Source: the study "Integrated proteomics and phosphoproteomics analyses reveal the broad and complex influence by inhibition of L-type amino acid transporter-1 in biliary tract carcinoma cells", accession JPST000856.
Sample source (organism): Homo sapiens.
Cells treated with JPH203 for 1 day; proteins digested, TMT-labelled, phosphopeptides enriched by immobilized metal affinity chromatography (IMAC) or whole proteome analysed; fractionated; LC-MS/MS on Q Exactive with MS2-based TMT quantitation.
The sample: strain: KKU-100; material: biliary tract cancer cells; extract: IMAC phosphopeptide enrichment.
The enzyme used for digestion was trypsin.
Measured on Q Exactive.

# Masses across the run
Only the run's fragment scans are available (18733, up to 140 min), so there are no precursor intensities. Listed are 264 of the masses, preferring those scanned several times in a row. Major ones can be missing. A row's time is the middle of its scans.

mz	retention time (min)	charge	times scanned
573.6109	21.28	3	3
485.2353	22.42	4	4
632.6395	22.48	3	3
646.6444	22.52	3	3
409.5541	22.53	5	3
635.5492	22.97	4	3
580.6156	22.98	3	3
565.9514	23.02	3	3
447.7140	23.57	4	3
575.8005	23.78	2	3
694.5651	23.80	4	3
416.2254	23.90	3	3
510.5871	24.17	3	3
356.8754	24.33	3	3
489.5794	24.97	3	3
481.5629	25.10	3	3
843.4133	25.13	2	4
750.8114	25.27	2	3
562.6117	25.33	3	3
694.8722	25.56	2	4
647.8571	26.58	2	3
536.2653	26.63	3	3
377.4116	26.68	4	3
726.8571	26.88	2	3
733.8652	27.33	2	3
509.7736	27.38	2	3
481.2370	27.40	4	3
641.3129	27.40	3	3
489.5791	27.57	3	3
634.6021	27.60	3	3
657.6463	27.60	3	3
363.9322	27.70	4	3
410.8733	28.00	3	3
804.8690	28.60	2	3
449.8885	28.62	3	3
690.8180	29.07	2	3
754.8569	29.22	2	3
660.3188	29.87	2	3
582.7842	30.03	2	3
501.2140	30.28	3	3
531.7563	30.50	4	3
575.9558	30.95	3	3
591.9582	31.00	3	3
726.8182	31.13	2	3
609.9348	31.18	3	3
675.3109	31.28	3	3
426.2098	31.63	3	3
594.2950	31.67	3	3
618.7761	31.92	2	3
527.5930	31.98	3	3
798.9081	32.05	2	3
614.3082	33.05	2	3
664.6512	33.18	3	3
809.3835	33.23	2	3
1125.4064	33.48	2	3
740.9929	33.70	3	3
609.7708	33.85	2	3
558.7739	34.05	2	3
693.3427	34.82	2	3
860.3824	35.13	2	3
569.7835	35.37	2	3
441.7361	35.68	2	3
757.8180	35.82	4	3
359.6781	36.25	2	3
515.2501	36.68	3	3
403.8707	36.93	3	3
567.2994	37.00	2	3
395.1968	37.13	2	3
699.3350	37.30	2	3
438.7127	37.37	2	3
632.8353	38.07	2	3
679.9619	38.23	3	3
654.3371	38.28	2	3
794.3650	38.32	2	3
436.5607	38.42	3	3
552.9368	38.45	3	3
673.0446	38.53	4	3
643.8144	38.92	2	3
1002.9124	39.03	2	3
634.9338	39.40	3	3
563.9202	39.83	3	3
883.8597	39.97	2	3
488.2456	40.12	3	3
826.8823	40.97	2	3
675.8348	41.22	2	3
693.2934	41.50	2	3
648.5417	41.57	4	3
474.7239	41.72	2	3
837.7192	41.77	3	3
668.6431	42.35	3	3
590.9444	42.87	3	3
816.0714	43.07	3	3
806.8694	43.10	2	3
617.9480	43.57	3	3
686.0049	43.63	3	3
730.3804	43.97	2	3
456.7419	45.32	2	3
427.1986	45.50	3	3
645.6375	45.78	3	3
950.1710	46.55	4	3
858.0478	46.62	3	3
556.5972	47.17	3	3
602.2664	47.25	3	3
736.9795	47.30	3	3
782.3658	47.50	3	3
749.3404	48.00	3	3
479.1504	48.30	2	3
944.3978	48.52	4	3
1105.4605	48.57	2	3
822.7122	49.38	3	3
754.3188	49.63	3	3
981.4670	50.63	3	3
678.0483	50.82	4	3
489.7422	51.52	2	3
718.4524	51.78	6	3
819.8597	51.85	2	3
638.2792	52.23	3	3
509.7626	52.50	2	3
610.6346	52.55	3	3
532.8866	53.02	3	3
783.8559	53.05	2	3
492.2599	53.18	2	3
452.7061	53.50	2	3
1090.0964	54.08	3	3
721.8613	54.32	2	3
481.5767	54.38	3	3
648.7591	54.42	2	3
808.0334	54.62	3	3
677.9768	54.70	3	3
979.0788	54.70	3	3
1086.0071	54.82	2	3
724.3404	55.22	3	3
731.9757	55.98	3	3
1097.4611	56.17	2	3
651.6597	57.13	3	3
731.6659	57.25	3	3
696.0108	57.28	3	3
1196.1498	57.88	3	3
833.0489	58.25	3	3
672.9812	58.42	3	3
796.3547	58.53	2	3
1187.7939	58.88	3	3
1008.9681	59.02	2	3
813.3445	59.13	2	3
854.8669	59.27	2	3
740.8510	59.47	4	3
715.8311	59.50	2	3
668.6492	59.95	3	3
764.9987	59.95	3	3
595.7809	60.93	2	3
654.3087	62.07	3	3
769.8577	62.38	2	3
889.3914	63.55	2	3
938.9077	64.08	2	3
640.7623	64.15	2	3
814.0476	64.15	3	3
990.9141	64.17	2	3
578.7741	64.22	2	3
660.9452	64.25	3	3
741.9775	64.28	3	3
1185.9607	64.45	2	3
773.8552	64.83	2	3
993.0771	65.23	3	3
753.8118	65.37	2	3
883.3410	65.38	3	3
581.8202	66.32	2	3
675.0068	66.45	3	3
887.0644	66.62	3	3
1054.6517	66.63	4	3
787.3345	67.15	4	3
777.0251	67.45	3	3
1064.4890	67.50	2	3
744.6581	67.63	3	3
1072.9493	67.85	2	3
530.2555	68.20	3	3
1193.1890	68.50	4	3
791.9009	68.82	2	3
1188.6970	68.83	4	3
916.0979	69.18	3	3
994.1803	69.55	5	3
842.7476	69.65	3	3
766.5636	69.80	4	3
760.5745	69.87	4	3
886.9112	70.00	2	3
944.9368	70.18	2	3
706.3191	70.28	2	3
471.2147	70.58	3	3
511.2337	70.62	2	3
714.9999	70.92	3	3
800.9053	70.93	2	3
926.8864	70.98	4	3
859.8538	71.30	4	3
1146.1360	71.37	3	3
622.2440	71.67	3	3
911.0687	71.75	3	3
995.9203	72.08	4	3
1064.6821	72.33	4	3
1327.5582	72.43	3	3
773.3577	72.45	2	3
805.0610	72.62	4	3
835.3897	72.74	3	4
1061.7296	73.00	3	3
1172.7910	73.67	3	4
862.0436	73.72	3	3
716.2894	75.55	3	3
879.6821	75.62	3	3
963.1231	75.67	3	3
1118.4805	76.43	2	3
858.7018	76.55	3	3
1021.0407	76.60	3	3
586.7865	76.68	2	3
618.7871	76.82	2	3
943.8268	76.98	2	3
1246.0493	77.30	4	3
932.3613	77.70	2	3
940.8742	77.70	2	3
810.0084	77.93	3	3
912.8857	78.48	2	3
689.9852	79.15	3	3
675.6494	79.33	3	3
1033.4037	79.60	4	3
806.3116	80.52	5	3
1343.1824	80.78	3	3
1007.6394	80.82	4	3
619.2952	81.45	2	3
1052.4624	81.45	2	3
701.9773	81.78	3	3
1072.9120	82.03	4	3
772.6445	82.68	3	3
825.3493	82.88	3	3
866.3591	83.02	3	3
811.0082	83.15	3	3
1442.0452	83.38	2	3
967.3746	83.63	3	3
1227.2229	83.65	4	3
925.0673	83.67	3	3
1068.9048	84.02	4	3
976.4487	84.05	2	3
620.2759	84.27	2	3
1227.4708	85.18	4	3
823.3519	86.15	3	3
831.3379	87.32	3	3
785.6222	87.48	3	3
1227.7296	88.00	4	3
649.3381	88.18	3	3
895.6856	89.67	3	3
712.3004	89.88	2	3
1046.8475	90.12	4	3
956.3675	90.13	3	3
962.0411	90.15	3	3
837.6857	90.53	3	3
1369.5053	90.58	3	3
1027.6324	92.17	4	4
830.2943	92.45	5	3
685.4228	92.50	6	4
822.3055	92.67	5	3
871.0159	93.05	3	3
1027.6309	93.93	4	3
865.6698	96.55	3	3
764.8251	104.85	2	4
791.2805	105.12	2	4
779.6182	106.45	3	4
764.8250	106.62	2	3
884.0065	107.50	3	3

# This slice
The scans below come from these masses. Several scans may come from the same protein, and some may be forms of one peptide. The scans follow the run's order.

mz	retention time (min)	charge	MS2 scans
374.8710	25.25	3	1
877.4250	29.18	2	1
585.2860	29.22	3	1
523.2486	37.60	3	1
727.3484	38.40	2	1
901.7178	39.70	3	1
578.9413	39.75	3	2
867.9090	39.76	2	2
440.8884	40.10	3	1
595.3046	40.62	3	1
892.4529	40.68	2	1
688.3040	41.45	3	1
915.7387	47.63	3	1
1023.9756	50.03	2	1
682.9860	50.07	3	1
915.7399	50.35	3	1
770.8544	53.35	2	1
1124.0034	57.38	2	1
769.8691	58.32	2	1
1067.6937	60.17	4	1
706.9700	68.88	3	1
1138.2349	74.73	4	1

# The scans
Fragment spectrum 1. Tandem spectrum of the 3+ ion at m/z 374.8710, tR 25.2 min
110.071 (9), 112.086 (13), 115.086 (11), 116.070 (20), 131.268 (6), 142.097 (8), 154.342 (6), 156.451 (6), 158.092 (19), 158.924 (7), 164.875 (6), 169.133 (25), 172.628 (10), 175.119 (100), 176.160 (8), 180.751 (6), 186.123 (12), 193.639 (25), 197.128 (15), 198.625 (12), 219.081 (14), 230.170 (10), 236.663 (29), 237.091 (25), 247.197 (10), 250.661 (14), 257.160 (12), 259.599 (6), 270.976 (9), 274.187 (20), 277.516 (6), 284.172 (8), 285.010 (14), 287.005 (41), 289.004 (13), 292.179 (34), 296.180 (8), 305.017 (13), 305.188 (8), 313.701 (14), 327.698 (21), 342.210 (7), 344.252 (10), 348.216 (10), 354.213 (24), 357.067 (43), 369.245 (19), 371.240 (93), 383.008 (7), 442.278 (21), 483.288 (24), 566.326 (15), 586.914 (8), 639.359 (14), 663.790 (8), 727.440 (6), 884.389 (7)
Peaks accounted for: y1 = 175.119, y2 = 274.187, y3 = 371.240, y3++ = 186.123, y4 = 442.278, b1++ = 193.639, b2++ = 250.661, y1-NH3 = 158.092, y2-NH3 = 257.160, y3-NH3 = 354.213, y6-H3PO4 = 639.359, b2-NH3 = 483.288, b3-H3PO4++ = 292.179, b4-H3PO4++ = 327.698, parent-H3PO4+++ = 342.210, PV-CO internal = 169.133, PV internal = 197.128, R-NH3 immonium = 112.086, tag ion = 230.170
Sequence: (+229.16)-RNT(+79.97)APVR
How sure: almost certain, 99%

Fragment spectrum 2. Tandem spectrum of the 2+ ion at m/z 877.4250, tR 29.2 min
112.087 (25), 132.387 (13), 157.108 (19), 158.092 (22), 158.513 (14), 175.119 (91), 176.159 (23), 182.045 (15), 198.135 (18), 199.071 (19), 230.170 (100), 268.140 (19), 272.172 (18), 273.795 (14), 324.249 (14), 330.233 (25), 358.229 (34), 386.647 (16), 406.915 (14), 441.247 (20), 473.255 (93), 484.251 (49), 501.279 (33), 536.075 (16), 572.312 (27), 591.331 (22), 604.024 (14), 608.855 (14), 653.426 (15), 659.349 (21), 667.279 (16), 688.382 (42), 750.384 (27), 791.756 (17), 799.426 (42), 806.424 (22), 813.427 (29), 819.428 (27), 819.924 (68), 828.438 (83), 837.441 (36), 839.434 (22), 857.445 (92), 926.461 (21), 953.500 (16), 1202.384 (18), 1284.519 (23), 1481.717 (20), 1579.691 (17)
Peaks accounted for: y1 = 175.119, y4 = 501.279, y5 = 572.312, y6 = 659.349, y8 = 857.445, b1 = 358.229, b2 = 473.255, y1-H2O = 157.108, y1-NH3 = 158.092, y4-NH3 = 484.251, y8-H2O = 839.434, y9-H3PO4 = 926.461, b5-H3PO4 = 799.426, a1 = 330.233, parent-H3PO4++ = 828.438, R-NH3 immonium = 112.087, tag ion = 230.170
Sequence: (+229.16)-QDTRS(+79.97)PTSAPTQR
How sure: almost certain, 98%

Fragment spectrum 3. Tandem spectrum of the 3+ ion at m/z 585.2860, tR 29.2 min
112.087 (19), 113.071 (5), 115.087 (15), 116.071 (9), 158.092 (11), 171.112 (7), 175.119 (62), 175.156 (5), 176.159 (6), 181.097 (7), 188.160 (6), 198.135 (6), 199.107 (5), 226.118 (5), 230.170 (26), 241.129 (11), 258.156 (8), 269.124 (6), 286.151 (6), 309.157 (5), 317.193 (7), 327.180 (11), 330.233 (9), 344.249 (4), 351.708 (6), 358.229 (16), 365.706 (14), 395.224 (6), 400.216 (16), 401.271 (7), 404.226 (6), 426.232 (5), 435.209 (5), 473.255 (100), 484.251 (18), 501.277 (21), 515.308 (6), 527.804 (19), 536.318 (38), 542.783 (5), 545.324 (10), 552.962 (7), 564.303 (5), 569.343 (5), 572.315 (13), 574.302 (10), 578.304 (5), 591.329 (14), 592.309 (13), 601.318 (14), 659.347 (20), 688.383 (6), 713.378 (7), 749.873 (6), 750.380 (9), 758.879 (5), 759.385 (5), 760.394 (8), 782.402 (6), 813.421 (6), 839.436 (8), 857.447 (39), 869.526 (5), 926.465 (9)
Same neutral mass as scan 2, in a different charge state and at about the same time. Shared peaks include scan 2's b1, b2, y1, y4, y5, y6 and y8.
Peaks accounted for: y1 = 175.119, y3 = 404.226, y4 = 501.277, y5 = 572.315, y6 = 659.347, y7 = 760.394, y8 = 857.447, b1 = 358.229, b2 = 473.255, b3 = 574.302, b4++ = 365.706, y1-NH3 = 158.092, y2-NH3 = 286.151, y4-NH3 = 484.251, y8-H2O = 839.436, y9-H3PO4 = 926.465, y11-H3PO4++ = 592.309, b4-NH3 = 713.378, b5-H3PO4++ = 400.216, b8-H3PO4++ = 542.783, b9-H3PO4++ = 578.304, a1 = 330.233, PT-CO internal = 171.112, PT-H2O internal = 181.097, PT internal = 199.107, TR internal = 258.156, R-NH3 immonium = 112.087, tag ion = 230.170
Sequence: (+229.16)-QDTRS(+79.97)PTSAPTQR
How sure: almost certain, 99%

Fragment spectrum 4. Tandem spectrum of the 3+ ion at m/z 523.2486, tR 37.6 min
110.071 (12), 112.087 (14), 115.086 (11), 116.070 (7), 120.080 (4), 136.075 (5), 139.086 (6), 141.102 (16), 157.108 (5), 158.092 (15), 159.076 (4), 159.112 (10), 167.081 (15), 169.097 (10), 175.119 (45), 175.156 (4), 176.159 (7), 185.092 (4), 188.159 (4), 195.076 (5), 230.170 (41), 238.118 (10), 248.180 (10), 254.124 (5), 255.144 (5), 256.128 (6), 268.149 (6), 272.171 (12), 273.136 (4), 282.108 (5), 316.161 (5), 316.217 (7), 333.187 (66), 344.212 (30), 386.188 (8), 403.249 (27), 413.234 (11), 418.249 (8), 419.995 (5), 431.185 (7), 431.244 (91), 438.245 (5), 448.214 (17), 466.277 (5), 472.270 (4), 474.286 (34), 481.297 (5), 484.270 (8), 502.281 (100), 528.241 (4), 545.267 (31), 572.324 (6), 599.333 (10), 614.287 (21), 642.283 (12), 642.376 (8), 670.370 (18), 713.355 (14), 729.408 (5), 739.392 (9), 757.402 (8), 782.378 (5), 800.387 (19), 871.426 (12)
Peaks accounted for: y1 = 175.119, y3 = 333.187, y4 = 448.214, y5 = 545.267, y5++ = 273.136, b1 = 344.212, b2 = 431.244, b3 = 502.281, b4 = 599.333, b5 = 670.370, b6 = 757.402, y1-H2O = 157.108, y1-NH3 = 158.092, y3-NH3 = 316.161, y4-NH3 = 431.185, y5-NH3 = 528.241, y6-H3PO4 = 614.287, y7-H3PO4 = 713.355, y8-H3PO4 = 800.387, y9-H3PO4 = 871.426, b2-H2O = 413.234, b3-H2O = 484.270, b6-H2O = 739.392, a1 = 316.217, a2 = 403.249, a3 = 474.286, a5 = 642.376, a6 = 729.408, AP-CO internal = 141.102, SA internal = 159.076, AP internal = 169.097, SAP-H2O internal = 238.118, SAP internal = 256.128, R-NH3 immonium = 112.087, tag ion = 230.170
Sequence: (+229.16)-NSAPASVS(+79.97)PDGTR
How sure: almost certain, 99%

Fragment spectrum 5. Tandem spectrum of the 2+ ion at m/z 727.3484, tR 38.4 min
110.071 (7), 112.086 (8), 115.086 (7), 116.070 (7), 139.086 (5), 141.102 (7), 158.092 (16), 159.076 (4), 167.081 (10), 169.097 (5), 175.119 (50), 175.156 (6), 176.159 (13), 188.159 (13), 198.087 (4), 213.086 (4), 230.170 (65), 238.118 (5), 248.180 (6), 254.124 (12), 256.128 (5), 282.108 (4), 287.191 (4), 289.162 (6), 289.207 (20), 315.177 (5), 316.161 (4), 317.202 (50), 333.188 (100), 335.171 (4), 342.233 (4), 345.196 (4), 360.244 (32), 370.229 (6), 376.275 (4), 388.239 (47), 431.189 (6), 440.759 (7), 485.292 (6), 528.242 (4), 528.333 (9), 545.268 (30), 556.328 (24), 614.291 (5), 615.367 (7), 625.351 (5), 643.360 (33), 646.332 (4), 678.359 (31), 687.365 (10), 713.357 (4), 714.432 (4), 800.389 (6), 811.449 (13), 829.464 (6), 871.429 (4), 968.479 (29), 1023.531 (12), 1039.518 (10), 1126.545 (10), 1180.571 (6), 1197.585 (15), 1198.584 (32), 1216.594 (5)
Relative to scan 4, this peptide measures about 114.04 Da lighter. Shared peaks include that scan's y1, y3 and y5. Shifted by that mass: scan 4's b2 to 317.202 (b1 here), b3 to 388.239 (b2 here), b4 to 485.292 (b3 here), b5 to 556.328 (b4 here), b6 to 643.360 (b5 here).
Peaks accounted for: y1 = 175.119, y3 = 333.188, y5 = 545.268, b1 = 317.202, b2 = 388.239, b3 = 485.292, b4 = 556.328, b5 = 643.360, y1-NH3 = 158.092, y3-H2O = 315.177, y3-NH3 = 316.161, y4-NH3 = 431.189, y5-NH3 = 528.242, y6-H3PO4 = 614.291, y7-H3PO4 = 713.357, y8-H3PO4 = 800.389, y9-H3PO4 = 871.429, y10-H3PO4 = 968.479, y11-H3PO4 = 1039.518, b2-H2O = 370.229, b5-H2O = 625.351, b7-H3PO4 = 811.449, b9-H3PO4 = 1023.531, a1 = 289.207, a2 = 360.244, a4 = 528.333, a5 = 615.367, parent-H3PO4++ = 678.359, AP-CO internal = 141.102, AS internal = 159.076, AP internal = 169.097, PD internal = 213.086, PAS-H2O internal = 238.118, PAS internal = 256.128, R-NH3 immonium = 112.086, tag ion = 230.170
Sequence: (+229.16)-SAPASVS(+79.97)PDGTR
How sure: almost certain, 99%

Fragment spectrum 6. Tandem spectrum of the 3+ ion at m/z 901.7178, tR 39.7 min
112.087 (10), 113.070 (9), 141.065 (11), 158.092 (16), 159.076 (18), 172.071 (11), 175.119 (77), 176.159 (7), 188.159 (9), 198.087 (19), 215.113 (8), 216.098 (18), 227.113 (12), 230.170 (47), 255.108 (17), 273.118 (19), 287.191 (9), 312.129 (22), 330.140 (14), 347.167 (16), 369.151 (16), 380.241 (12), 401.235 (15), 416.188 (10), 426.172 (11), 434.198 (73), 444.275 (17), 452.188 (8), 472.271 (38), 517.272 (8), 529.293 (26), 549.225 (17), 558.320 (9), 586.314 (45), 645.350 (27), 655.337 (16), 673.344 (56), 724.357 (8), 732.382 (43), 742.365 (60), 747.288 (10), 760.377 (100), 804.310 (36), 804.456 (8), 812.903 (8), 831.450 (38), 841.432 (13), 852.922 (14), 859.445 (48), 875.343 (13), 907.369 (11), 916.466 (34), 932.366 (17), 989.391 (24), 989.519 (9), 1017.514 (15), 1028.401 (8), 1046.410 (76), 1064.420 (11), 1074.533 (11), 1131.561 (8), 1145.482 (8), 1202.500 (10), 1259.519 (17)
Peaks accounted for: y1 = 175.119, y3 = 347.167, y4 = 434.198, y5 = 549.225, b1 = 287.191, b3 = 401.235, b4 = 472.271, b5 = 529.293, b6 = 586.314, b7 = 673.344, b8 = 760.377, b9 = 859.445, b10 = 916.466, b11 = 1017.514, b12 = 1074.533, b13 = 1131.561, y1-NH3 = 158.092, y2-NH3 = 273.118, y3-NH3 = 330.140, y4-H2O = 416.188, y7-H3PO4 = 747.288, y8-H3PO4 = 804.310, y9-H3PO4 = 875.343, y10-H3PO4 = 932.366, y11-H3PO4 = 989.391, y12-H3PO4 = 1046.410, y13-H3PO4 = 1145.482, y14-H3PO4 = 1202.500, y15-H3PO4 = 1259.519, b7-H2O = 655.337, b8-H2O = 742.365, b9-H2O = 841.432, a4 = 444.275, a6 = 558.320, a7 = 645.350, a8 = 732.382, a9 = 831.450, a11 = 989.519, GT-H2O internal = 141.065, GT internal = 159.076, GGG internal = 172.071, GTG-H2O internal = 198.087, GTG internal = 216.098, R-NH3 immonium = 112.087, tag ion = 230.170
Sequence: (+229.16)-GGGAGGSSVGTGGGGTGGVGGGAGS(+79.97)EDSGDR
How sure: almost certain, 99%

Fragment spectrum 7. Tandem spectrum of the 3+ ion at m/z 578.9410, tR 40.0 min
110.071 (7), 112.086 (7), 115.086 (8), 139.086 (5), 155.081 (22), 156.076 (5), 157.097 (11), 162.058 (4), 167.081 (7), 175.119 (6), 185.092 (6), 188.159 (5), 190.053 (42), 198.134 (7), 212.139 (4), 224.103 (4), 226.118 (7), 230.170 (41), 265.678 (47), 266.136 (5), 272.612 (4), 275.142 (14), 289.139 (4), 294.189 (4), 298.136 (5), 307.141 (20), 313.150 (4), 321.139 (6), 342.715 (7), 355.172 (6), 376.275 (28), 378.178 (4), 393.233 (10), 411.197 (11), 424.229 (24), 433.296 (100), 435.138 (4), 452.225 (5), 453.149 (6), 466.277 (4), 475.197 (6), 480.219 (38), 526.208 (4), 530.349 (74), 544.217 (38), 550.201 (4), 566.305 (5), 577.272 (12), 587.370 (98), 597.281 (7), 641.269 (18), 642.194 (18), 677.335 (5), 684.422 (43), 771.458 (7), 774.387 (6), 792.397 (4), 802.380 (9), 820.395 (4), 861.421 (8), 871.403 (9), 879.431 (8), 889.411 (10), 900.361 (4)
Peaks accounted for: y1 = 376.275, y2 = 433.296, y3 = 530.349, y3++ = 265.678, y4 = 587.370, y4++ = 294.189, y5 = 684.422, y5++ = 342.715, y6 = 771.458, b1 = 190.053, b3 = 475.197, b4 = 642.194, b3-CH4SO = 411.197, b4-H3PO4 = 544.217, b4-H3PO4++ = 272.612, b5-H3PO4 = 641.269, b5-H3PO4++ = 321.139, b7-CH4SO = 900.361, a1 = 162.058, PG internal = 155.081, SP-CO internal = 157.097, SP-H2O internal = 167.081, SP internal = 185.092, PQ internal = 226.118, PQS internal = 313.150, ERS(+79.97)-H2O internal = 435.138, ERS(+79.97) internal = 453.149, ERS(+79.97)P internal = 550.201, R-NH3 immonium = 112.086, tag ion = 230.170
Sequence: (+42.01)-M(+15.99)ERS(+79.97)PPQSPGPGK(+229.16)
How sure: almost certain, 99%

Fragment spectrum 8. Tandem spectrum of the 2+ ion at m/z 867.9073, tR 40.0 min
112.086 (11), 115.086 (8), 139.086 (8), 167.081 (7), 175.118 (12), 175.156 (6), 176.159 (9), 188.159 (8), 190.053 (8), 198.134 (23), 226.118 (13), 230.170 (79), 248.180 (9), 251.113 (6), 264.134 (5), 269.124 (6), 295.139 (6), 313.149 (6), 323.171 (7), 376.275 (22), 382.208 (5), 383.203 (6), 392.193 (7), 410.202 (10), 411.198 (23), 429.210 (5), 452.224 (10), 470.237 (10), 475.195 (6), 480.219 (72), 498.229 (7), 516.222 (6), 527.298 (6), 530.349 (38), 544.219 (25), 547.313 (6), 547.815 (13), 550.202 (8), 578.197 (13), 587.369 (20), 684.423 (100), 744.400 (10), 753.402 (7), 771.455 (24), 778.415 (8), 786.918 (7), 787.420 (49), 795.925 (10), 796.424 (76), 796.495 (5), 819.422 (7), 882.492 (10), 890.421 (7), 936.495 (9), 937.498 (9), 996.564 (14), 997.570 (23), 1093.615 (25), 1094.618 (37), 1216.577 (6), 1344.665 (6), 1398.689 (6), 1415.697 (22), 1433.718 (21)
The same neutral mass as scan 7, at another charge and at about the same time. Recurring here: scan 7's b1, b3, y1, y3, y4, y5 and y6.
Peaks accounted for: y1 = 376.275, y3 = 530.349, y4 = 587.369, y5 = 684.423, y6 = 771.455, y8 = 996.564, y9 = 1093.615, y9++ = 547.313, b1 = 190.053, b3 = 475.195, y7-NH3 = 882.492, b3-CH4SO = 411.198, b4-H3PO4 = 544.219, b4-CH4SO = 578.197, PQS-H2O internal = 295.139, PQS internal = 313.149, PPQ internal = 323.171, PPQS internal = 410.202, ERS(+79.97)P internal = 550.202, R-NH3 immonium = 112.086, tag ion = 230.170
Sequence: (+42.01)-M(+15.99)ERS(+79.97)PPQSPGPGK(+229.16)
How sure: almost certain, 99%

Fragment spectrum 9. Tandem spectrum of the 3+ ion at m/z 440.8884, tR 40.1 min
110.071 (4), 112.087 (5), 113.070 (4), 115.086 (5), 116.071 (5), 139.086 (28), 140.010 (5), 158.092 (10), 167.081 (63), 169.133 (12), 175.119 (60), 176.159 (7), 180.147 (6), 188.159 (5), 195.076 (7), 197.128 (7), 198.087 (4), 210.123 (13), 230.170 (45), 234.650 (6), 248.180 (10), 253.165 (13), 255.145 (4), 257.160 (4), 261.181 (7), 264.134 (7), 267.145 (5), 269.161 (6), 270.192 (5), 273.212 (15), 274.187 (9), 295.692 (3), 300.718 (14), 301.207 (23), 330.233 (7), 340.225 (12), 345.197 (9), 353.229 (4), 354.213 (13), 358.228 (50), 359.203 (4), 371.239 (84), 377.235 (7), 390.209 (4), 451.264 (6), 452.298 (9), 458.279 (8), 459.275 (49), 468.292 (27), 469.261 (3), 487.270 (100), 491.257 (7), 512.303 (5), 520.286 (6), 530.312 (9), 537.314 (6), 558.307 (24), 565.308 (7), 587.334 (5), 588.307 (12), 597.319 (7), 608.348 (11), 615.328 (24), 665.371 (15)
Peaks accounted for: y1 = 175.119, y2 = 274.187, y3 = 371.239, y4 = 468.292, y4++ = 234.650, b1 = 301.207, b2 = 358.228, b3 = 487.270, b4 = 558.307, b5 = 615.328, y1-NH3 = 158.092, y2-NH3 = 257.160, y3-H2O = 353.229, y3-NH3 = 354.213, y4-NH3 = 451.264, y5-H3PO4 = 537.314, y5-H3PO4++ = 269.161, y6-H3PO4 = 608.348, y7-H3PO4 = 665.371, b3-H2O = 469.261, b5-H2O = 597.319, a1 = 273.212, a2 = 330.233, a3 = 459.275, a4 = 530.312, a5 = 587.334, PV-CO internal = 169.133, PV internal = 197.128, R-NH3 immonium = 112.087, tag ion = 230.170
Sequence: (+229.16)-AGEAGAS(+79.97)PPVR
How sure: almost certain, 99%

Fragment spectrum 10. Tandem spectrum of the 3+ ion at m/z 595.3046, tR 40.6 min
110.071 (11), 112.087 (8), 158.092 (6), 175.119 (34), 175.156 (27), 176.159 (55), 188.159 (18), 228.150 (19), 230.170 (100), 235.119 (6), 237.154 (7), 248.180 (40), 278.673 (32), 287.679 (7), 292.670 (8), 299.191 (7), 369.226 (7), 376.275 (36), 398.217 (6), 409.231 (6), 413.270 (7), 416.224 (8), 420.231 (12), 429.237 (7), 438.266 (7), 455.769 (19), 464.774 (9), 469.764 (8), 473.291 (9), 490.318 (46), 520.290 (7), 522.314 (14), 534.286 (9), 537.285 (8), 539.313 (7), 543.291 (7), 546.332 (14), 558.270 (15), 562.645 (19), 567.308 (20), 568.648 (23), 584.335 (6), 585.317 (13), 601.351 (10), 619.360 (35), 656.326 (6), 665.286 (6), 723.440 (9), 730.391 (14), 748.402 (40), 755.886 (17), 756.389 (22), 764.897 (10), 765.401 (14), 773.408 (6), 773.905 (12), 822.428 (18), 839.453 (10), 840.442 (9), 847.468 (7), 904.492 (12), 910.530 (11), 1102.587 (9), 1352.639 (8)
Peaks accounted for: y1 = 376.275, y2 = 490.318, y3 = 619.360, y4 = 748.402, y5 = 847.468, y6 = 904.492, y8 = 1102.587, y2-NH3 = 473.291, y3-H2O = 601.351, y4-H2O = 730.391, y8-NH3++ = 543.291, b2-H3PO4++ = 228.150, b3-H3PO4 = 584.335, b3-NH3 = 665.286, b3-H3PO4++ = 292.670, b6-H3PO4 = 839.453, b6-H3PO4++ = 420.231, b7-H3PO4++ = 469.764, b8-H3PO4++ = 534.286, parent-H3PO4+++ = 562.645, R-NH3 immonium = 112.087, tag ion = 230.170
Sequence: (+229.16)-S(+79.97)REPTGVEENK(+229.16)
How sure: almost certain, 99%

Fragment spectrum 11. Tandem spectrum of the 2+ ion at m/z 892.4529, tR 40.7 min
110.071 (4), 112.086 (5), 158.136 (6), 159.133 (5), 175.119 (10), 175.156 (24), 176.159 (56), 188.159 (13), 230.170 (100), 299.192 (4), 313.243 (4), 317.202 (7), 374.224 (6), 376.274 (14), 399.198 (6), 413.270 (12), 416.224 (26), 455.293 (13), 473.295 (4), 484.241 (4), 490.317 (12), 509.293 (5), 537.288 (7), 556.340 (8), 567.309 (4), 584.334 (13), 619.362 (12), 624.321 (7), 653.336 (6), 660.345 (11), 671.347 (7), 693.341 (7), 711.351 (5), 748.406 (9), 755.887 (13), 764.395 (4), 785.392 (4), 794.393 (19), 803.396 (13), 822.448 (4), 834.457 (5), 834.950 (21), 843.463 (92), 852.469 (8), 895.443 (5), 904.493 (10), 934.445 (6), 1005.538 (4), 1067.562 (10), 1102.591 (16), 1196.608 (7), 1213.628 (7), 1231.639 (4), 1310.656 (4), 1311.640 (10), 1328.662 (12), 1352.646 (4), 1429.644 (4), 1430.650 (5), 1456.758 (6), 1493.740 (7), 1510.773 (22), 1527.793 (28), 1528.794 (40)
Same neutral mass as scan 10, at another charge and at about the same time. The peaks in common include that scan's y1, y2, y3, y4, y6 and y8.
Peaks accounted for: y1 = 376.274, y2 = 490.317, y3 = 619.362, y4 = 748.406, y6 = 904.493, y7 = 1005.538, y8 = 1102.591, y9 = 1231.639, y2-NH3 = 473.295, y9-H2O = 1213.628, b2-H3PO4 = 455.293, b3-H3PO4 = 584.334, b8-H3PO4 = 1067.562, b9-H3PO4 = 1196.608, b10-H3PO4 = 1310.656, parent-H3PO4++ = 843.463, PTGVE internal = 484.241, R-NH3 immonium = 112.086, tag ion = 230.170
Sequence: (+229.16)-S(+79.97)REPTGVEENK(+229.16)
How sure: almost certain, 99%

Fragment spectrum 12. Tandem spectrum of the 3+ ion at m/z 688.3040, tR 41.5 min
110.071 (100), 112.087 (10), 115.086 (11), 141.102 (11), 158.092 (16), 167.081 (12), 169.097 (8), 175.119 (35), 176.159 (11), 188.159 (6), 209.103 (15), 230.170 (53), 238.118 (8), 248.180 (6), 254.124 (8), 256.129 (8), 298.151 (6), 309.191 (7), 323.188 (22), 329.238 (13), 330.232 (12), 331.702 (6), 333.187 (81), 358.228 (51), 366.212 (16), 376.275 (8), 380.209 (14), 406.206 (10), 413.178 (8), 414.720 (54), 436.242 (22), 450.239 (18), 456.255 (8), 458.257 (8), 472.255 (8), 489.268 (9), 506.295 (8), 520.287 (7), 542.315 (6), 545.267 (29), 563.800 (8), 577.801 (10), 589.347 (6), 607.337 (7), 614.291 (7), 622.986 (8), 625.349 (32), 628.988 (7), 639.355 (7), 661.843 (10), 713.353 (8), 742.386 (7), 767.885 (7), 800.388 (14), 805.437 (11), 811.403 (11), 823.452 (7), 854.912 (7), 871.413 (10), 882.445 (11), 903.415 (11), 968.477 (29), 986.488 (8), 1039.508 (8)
Relative to scan 4, the neutral mass is about 495.17 Da heavier. The peaks in common include that scan's y1, y3 and y5.
Peaks accounted for: y1 = 175.119, y3 = 333.187, y5 = 545.267, b1 = 329.238, b2 = 489.268, b3++ = 323.188, b4++ = 380.209, y1-NH3 = 158.092, y6-H3PO4 = 614.291, y7-H3PO4 = 713.353, y8-H3PO4 = 800.388, y10-H3PO4 = 968.477, y11-H3PO4 = 1039.508, b4-NH3 = 742.386, b5-H3PO4++ = 414.720, b6-H3PO4++ = 450.239, b9-H3PO4++ = 577.801, PAS-H2O internal = 238.118, PAS internal = 256.129, R-NH3 immonium = 112.087, tag ion = 230.170
Sequence: (+229.16)-VC(+57.02)RNS(+79.97)APASVS(+79.97)PDGTR
How sure: almost certain, 99%

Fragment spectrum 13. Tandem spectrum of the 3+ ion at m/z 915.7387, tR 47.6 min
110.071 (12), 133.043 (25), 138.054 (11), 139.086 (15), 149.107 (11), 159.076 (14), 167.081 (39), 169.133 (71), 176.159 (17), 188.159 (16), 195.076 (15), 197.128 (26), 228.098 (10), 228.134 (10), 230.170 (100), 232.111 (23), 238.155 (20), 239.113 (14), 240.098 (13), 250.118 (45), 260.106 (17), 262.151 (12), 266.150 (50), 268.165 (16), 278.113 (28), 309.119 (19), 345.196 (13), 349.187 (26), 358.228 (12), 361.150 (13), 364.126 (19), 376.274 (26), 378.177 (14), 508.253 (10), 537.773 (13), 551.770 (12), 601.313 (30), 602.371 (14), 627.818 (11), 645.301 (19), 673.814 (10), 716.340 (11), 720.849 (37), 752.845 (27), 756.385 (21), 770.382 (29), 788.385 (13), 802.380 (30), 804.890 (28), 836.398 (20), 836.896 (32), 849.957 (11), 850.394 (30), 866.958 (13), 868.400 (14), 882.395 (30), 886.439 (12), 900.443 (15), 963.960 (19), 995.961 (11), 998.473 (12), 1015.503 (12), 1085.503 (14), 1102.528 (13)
Peaks accounted for: b1 = 358.228, b4 = 601.313, b7 = 1015.503, b7++ = 508.253, b8 = 1102.528, b8++ = 551.770, b10++ = 673.814, b12++ = 752.845, b13++ = 802.380, b14++ = 882.395, b16++ = 995.961, b7-NH3 = 998.473, b8-NH3 = 1085.503, C(cam) immonium = 133.043, tag ion = 230.170
Sequence: (+229.16)-QGADREESPM(+15.99)TGVC(+57.02)VQQS(+79.97)PVASS
How sure: more likely than not, 75%
Close rivals: (+229.16)-QGADREESPM(+15.99)TGVC(+57.02)VQQSPVAS(+79.97)S, less likely, 15%
Positional isomers that this scan does not fully resolve.

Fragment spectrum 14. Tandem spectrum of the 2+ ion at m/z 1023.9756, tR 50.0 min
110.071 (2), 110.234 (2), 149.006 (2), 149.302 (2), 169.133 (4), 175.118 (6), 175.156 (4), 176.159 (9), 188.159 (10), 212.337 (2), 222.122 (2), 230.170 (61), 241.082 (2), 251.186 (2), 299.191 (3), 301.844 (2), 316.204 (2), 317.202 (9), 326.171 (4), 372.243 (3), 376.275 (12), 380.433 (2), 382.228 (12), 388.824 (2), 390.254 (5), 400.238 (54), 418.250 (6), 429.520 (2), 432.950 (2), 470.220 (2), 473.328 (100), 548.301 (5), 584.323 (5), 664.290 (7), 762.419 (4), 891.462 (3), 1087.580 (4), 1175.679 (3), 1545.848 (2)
Peaks accounted for: y1 = 376.275, y2 = 473.328, y5 = 762.419, y6 = 891.462, y8 = 1087.580, b1 = 317.202, b2 = 418.250, b2-H2O = 400.238, b4-H3PO4 = 584.323, b4-H2O = 664.290, a2 = 390.254, PVE internal = 326.171, tag ion = 230.170
Sequence: (+229.16)-STPS(+79.97)PT(+79.97)PVESSDPK(+229.16)
How sure: more likely than not, 70%
Close rivals: (+229.16)-ST(+79.97)PSPT(+79.97)PVESSDPK(+229.16), less likely, 25%
Positional isomers that this scan does not fully resolve.

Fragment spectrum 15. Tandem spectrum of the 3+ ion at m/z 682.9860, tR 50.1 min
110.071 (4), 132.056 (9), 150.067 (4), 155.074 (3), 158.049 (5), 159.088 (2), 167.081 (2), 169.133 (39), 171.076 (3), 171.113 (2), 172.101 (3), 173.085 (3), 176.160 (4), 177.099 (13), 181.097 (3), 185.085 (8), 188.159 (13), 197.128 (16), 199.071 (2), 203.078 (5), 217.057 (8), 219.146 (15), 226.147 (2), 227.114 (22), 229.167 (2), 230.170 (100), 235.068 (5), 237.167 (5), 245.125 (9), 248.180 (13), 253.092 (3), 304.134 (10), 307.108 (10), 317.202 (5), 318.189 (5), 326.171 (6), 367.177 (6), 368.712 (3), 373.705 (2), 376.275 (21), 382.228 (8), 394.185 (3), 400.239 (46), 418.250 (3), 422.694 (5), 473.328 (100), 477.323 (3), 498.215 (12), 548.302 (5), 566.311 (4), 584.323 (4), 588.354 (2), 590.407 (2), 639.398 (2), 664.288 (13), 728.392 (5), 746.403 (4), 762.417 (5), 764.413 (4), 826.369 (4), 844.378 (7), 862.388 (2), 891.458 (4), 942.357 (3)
Peaks accounted for: y1 = 376.275, y2 = 473.328, y2++ = 237.167, y3 = 588.354, y5 = 762.417, y6 = 891.458, b1 = 317.202, b2 = 498.215, b2-H3PO4 = 400.239, b4-H3PO4 = 584.323, b4-H2O = 664.288, b6-H3PO4 = 862.388, b6-H2O = 942.357, PVE internal = 326.171, tag ion = 230.170
Sequence: (+229.16)-ST(+79.97)PSPT(+79.97)PVESSDPK(+229.16)
How sure: about even, 50%
Close rivals: (+229.16)-ST(+79.97)PS(+79.97)PTPVESSDPK(+229.16), about even, 40%
Positional isomers that this scan does not fully resolve.

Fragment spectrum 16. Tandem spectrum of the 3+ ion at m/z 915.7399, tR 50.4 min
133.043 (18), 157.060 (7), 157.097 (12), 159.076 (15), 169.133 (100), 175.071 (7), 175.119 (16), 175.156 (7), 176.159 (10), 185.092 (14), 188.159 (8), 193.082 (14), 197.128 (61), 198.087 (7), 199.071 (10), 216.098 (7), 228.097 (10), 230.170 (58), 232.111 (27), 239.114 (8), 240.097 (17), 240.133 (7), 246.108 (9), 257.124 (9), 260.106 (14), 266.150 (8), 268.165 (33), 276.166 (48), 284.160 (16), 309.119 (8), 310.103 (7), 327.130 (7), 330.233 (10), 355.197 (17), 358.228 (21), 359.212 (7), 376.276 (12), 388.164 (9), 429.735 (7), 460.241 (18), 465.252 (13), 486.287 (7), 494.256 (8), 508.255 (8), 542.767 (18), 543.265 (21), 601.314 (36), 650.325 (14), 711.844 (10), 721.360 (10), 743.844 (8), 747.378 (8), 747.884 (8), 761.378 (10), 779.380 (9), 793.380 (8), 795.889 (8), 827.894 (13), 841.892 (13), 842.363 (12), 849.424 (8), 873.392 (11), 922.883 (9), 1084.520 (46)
Peaks accounted for: y2 = 193.082, y5 = 460.241, b1 = 358.228, b3 = 486.287, b4 = 601.314, b7++ = 508.255, b13++ = 842.363, y2-H2O = 175.071, y3-H2O = 246.108, b8-H3PO4 = 1084.520, b8-H3PO4++ = 542.767, b12-H3PO4++ = 743.844, b13-H3PO4++ = 793.380, b14-H3PO4++ = 873.392, a1 = 330.233, SPV-H2O internal = 266.150, PVA internal = 268.165, SPV internal = 284.160, SPVA internal = 355.197, C(+57.02)VQ internal = 388.164, C(cam) immonium = 133.043, tag ion = 230.170, b8-H3PO4++ 13C = 543.265
Sequence: (+229.16)-QGADREES(+79.97)PM(+15.99)TGVC(+57.02)VQQSPVASS
How sure: highly likely, 90%

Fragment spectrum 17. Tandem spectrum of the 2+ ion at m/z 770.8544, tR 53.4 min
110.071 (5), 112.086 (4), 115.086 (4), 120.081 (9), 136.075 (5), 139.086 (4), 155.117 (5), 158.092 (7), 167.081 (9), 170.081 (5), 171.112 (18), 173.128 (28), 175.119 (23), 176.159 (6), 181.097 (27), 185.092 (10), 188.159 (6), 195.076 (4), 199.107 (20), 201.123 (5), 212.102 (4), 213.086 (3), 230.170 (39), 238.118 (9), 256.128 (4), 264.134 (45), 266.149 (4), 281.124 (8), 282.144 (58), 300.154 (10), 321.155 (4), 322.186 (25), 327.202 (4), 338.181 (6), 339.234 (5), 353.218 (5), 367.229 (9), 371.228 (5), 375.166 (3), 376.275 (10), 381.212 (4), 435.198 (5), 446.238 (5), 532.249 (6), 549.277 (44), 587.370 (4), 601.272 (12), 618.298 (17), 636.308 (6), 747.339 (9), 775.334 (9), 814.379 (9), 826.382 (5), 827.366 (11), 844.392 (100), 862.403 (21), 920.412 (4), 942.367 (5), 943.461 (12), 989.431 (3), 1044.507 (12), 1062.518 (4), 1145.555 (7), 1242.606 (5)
Peaks accounted for: y1 = 175.119, y6 = 747.339, b1 = 367.229, y1-NH3 = 158.092, a1 = 339.234, H immonium = 110.071, R-NH3 immonium = 112.086, F immonium = 120.081, tag ion = 230.170
Sequence: (+229.16)-HFIS(+79.97)EDAQER
How sure: less likely, 30%
Close rivals: (+229.16)-S(+79.97)AQT(+79.97)FLSEIR, less likely, 10%

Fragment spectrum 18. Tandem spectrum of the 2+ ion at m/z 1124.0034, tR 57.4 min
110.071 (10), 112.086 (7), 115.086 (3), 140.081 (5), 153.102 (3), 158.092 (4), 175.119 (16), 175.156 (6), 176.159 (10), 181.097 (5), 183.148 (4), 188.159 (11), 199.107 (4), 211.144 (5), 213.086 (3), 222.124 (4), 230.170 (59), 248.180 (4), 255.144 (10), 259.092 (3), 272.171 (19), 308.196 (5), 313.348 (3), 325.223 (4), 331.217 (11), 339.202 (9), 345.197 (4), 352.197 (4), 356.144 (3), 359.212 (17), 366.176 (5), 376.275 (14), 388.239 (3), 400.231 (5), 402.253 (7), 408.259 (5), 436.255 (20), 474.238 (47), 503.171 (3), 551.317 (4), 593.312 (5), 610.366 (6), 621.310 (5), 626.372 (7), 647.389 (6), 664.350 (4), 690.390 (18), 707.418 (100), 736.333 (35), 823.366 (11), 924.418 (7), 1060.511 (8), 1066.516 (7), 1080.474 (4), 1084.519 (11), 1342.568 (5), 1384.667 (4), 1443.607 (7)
Peaks accounted for: y1 = 175.119, y2 = 272.171, y3 = 400.231, y5 = 610.366, y6 = 707.418, b1 = 359.212, b2 = 474.238, b3 = 621.310, b4 = 736.333, b5 = 823.366, b6 = 924.418, y1-NH3 = 158.092, y2-NH3 = 255.144, y6-NH3 = 690.390, b8-H3PO4 = 1080.474, a1 = 331.217, a3 = 593.312, TP-H2O internal = 181.097, PL-CO internal = 183.148, TP internal = 199.107, PL internal = 211.144, PPL internal = 308.196, PLQ internal = 339.202, PPLQ internal = 436.255, R-NH3 immonium = 112.086, tag ion = 230.170
Sequence: (+229.16)-EDFDSTSS(+79.97)SSSTPPLQPR
How sure: less likely, 25%
Close rivals: (+229.16)-EDFDSTSSSSST(+79.97)PPLQPR, less likely, 20%; (+229.16)-EDFDSTS(+79.97)SSSSTPPLQPR, less likely, 20%; (+229.16)-EDFDSTSSSS(+79.97)STPPLQPR, less likely, 15%
Positional isomers that this scan does not fully resolve.

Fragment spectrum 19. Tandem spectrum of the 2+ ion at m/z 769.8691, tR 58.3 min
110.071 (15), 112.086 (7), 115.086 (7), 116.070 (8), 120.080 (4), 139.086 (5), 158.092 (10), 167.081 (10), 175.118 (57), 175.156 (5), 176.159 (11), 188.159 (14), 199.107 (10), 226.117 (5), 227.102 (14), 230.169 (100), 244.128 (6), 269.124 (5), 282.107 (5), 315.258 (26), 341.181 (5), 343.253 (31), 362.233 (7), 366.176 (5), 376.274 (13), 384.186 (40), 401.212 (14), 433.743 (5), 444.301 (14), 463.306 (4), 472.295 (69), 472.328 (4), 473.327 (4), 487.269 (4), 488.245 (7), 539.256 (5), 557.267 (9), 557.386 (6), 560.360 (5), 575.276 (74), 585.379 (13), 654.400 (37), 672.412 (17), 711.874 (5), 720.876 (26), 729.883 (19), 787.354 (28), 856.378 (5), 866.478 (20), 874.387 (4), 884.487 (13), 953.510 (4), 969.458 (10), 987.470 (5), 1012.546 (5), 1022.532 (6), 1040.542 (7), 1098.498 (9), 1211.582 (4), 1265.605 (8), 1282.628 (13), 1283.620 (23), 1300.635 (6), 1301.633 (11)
Peaks accounted for: y1 = 175.118, y3 = 401.212, y4 = 488.245, y5 = 575.276, y7 = 787.354, b1 = 343.253, b2 = 472.295, b3 = 585.379, y1-NH3 = 158.092, y3-NH3 = 384.186, y5-H2O = 557.267, y8-H3PO4 = 856.378, y9-H3PO4 = 969.458, y10-H3PO4 = 1098.498, b4-H3PO4 = 654.400, b6-H3PO4 = 866.478, b7-H3PO4 = 953.510, b8-H3PO4 = 1040.542, a1 = 315.258, a2 = 444.301, a3 = 557.386, parent-H3PO4++ = 720.876, PE-CO internal = 199.107, PE internal = 227.102, R-NH3 immonium = 112.086, tag ion = 230.169
Sequence: (+229.16)-LEIS(+79.97)PDSSPER
How sure: almost certain, 99%

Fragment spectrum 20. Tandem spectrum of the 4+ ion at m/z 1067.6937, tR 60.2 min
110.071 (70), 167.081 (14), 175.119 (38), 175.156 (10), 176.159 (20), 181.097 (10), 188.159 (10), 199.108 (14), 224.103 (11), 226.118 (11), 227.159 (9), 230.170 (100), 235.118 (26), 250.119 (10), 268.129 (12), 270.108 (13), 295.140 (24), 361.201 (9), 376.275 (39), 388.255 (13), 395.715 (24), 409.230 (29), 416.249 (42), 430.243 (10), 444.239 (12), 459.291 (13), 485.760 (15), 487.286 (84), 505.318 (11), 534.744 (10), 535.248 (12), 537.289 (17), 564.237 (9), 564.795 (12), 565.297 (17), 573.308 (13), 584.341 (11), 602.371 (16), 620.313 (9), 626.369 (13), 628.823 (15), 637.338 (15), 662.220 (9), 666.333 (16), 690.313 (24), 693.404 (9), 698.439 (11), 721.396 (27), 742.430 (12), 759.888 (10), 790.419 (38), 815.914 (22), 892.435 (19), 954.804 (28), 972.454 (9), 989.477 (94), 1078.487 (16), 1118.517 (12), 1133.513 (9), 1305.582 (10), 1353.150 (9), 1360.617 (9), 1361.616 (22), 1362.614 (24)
Peaks accounted for: y1 = 175.119, y3 = 409.230, y4 = 537.289, y5 = 666.333, y7 = 892.435, y8 = 989.477, y9 = 1118.517, y12 = 1361.616, b1 = 416.249, b2 = 487.286, b3 = 584.341, b4 = 721.396, b4++ = 361.201, y8-NH3 = 972.454, b5-H3PO4 = 790.419, b5-H3PO4++ = 395.715, b6-H3PO4++ = 444.239, b7-H3PO4++ = 534.744, a1 = 388.255, a2 = 459.291, a4 = 693.404, PT-H2O internal = 181.097, PT internal = 199.108, QP internal = 226.118, PH internal = 235.118, PGD internal = 270.108, PQS(+79.97)PGD internal = 662.220, H immonium = 110.071, tag ion = 230.170, b7-H3PO4++ 13C = 535.248, y12 13C = 1362.614
Sequence: (+229.16)-WAPHS(+79.97)PT(+79.97)ASQPQS(+79.97)PGDPTSLEEHGGEEPPEEQPHR
How sure: less likely, 15%
Close rivals: (+229.16)-WAPHS(+79.97)PT(+79.97)AS(+79.97)QPQSPGDPTSLEEHGGEEPPEEQPHR, less likely, 10%; (+229.16)-WAPHS(+79.97)PTASQPQS(+79.97)PGDPTS(+79.97)LEEHGGEEPPEEQPHR, less likely, 10%; (+229.16)-WAPHS(+79.97)PTASQPQS(+79.97)PGDPT(+79.97)SLEEHGGEEPPEEQPHR, less likely, 10%
Positional isomers that this scan does not fully resolve.

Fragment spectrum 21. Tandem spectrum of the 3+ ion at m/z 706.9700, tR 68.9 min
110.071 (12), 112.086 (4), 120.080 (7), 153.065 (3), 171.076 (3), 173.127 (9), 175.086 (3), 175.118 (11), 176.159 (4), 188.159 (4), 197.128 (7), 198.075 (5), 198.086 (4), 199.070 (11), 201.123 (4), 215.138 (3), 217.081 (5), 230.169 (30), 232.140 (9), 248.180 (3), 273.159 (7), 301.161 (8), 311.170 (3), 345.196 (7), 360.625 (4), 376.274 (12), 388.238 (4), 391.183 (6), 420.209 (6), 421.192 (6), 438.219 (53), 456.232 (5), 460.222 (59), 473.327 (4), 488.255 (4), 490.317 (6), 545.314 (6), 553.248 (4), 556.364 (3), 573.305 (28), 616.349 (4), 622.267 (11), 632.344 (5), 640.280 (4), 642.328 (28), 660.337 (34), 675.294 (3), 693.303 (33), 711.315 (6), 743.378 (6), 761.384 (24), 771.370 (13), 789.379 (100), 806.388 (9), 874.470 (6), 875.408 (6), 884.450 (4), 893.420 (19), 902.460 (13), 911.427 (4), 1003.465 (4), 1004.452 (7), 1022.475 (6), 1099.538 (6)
Peaks accounted for: y1 = 175.118, y2 = 232.140, b1 = 345.196, b2 = 460.222, b3 = 573.305, b4 = 660.337, b5 = 789.379, b6 = 902.460, y3-H3PO4 = 301.161, y4-H3PO4 = 438.219, y5-H3PO4 = 553.248, y6-H3PO4 = 640.280, y6-H2O++ = 360.625, y7-H3PO4 = 711.315, b4-H2O = 642.328, b5-H2O = 771.370, b6-H2O = 884.450, b8-H3PO4 = 1099.538, a3 = 545.314, a4 = 632.344, a5 = 761.384, a6 = 874.470, IS-CO internal = 173.127, SE-H2O internal = 199.070, IS internal = 201.123, SE internal = 217.081, H immonium = 110.071, R-NH3 immonium = 112.086, tag ion = 230.169
Sequence: (+229.16)-DDISEIQS(+79.97)LASDHS(+79.97)GR
How sure: more likely than not, 75%
Close rivals: (+229.16)-DDISEIQSLAS(+79.97)DHS(+79.97)GR, less likely, 15%
Positional isomers that this scan does not fully resolve.

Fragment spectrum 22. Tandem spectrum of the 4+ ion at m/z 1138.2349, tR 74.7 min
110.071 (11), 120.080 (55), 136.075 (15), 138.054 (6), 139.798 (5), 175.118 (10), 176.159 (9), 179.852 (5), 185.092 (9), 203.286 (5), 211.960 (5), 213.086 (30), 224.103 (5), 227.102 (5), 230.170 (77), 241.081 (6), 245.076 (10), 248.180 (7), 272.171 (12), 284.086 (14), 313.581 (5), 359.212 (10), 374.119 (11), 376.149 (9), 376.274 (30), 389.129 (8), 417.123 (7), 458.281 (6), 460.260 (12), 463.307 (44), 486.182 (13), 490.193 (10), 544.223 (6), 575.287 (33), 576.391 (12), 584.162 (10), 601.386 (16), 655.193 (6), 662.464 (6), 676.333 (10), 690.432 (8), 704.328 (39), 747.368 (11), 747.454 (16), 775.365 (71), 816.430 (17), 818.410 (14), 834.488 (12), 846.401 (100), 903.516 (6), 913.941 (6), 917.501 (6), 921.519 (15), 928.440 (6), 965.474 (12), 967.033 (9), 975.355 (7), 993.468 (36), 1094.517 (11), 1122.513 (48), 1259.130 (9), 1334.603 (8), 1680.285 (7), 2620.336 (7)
Peaks accounted for: y1 = 376.274, y2 = 463.307, y3 = 576.391, y4 = 690.432, y5 = 747.454, y6 = 834.488, y7 = 921.519, b1 = 359.212, b2 = 460.260, b3 = 575.287, b4 = 704.328, b5 = 775.365, b6 = 846.401, b7 = 993.468, b8 = 1122.513, b10 = 1334.603, y7-H2O = 903.516, y13-H3PO4++ = 917.501, y14-H3PO4++ = 967.033, a4 = 676.333, a5 = 747.368, a6 = 818.410, a7 = 965.474, a8 = 1094.517, PD-CO internal = 185.092, PD internal = 213.086, EP internal = 227.102, DE internal = 245.076, PDY internal = 376.149, PDYN internal = 490.193, F immonium = 120.080, Y immonium = 136.075, tag ion = 230.170
Sequence: (+229.16)-ETDEAAFEPDYNESDS(+79.97)ES(+79.97)NVS(+79.97)VK(+229.16)EEESSGNISK(+229.16)
How sure: less likely, 20%
Close rivals: (+229.16)-ETDEAAFEPDYNES(+79.97)DS(+79.97)ESNVS(+79.97)VK(+229.16)EEESSGNISK(+229.16), less likely, 20%; (+229.16)-ETDEAAFEPDYNES(+79.97)DSES(+79.97)NVS(+79.97)VK(+229.16)EEESSGNISK(+229.16), less likely, 20%; (+229.16)-ETDEAAFEPDY(+79.97)NESDS(+79.97)ESNVS(+79.97)VK(+229.16)EEESSGNISK(+229.16), less likely, 10%
Positional isomers that this scan does not fully resolve.

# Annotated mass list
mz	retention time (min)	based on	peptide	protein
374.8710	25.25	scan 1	(+229.16)-RNT(+79.97)APVR	TNS2
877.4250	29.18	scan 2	(+229.16)-QDTRS(+79.97)PTSAPTQR	TNS2
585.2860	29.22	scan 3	(+229.16)-QDTRS(+79.97)PTSAPTQR	TNS2
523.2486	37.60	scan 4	(+229.16)-NSAPASVS(+79.97)PDGTR	DOCK4
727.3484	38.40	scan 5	(+229.16)-SAPASVS(+79.97)PDGTR	DOCK4
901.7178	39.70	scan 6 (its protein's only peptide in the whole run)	(+229.16)-GGGAGGSSVGTGGGGTGGVGGGAGS(+79.97)EDSGDR	RING1 (rests on one peptide)
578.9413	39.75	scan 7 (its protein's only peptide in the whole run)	(+42.01)-M(+15.99)ERS(+79.97)PPQSPGPGK(+229.16)	TXNRD3 (rests on one peptide)
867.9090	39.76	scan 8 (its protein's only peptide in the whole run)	(+42.01)-M(+15.99)ERS(+79.97)PPQSPGPGK(+229.16)	TXNRD3 (rests on one peptide)
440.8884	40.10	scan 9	(+229.16)-AGEAGAS(+79.97)PPVR	SNTB2
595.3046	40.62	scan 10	(+229.16)-S(+79.97)REPTGVEENK(+229.16)	RBBP6
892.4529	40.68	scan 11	(+229.16)-S(+79.97)REPTGVEENK(+229.16)	RBBP6
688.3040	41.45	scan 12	(+229.16)-VC(+57.02)RNS(+79.97)APASVS(+79.97)PDGTR	DOCK4
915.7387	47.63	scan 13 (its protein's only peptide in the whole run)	(+229.16)-QGADREESPM(+15.99)TGVC(+57.02)VQQS(+79.97)PVASS (site uncertain)	DYRK1A (rests on one peptide)
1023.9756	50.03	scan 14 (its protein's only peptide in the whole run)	(+229.16)-STPS(+79.97)PT(+79.97)PVESSDPK(+229.16) (site uncertain)	ZNF358 (rests on one peptide)
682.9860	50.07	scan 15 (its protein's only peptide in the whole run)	(+229.16)-ST(+79.97)PSPT(+79.97)PVESSDPK(+229.16) (site uncertain)	ZNF358 (rests on one peptide)
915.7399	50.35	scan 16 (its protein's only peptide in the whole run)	(+229.16)-QGADREES(+79.97)PM(+15.99)TGVC(+57.02)VQQSPVASS	DYRK1A (rests on one peptide)
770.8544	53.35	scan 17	(+229.16)-HFIS(+79.97)EDAQER (only a guess)	-
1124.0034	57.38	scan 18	(+229.16)-EDFDSTSS(+79.97)SSSTPPLQPR (only a guess)	CUL4B, if the peptide is right
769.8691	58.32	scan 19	(+229.16)-LEIS(+79.97)PDSSPER	PKP2
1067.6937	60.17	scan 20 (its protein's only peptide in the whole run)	(+229.16)-WAPHS(+79.97)PT(+79.97)ASQPQS(+79.97)PGDPTSLEEHGGEEPPEEQPHR (only a guess)	MTCL1, if the peptide is right (rests on one peptide)
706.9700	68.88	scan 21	(+229.16)-DDISEIQS(+79.97)LASDHS(+79.97)GR (site uncertain)	TJP1
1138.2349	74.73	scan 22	(+229.16)-ETDEAAFEPDYNESDS(+79.97)ES(+79.97)NVS(+79.97)VK(+229.16)EEESSGNISK(+229.16) (only a guess)	RBBP6, if the peptide is right

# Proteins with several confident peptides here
- Scans 1, 2 and 3: 2 peptides of Tensin-2 (TNS2, Q63HR2). These scans cover residues 89-95 and 927-939 of its 1409 residues.
- Scans 4, 5 and 12: 3 peptides of Dedicator of cytokinesis protein 4 (DOCK4, Q8N1I0). These scans cover residues 1610-1625 of its 1966 residues.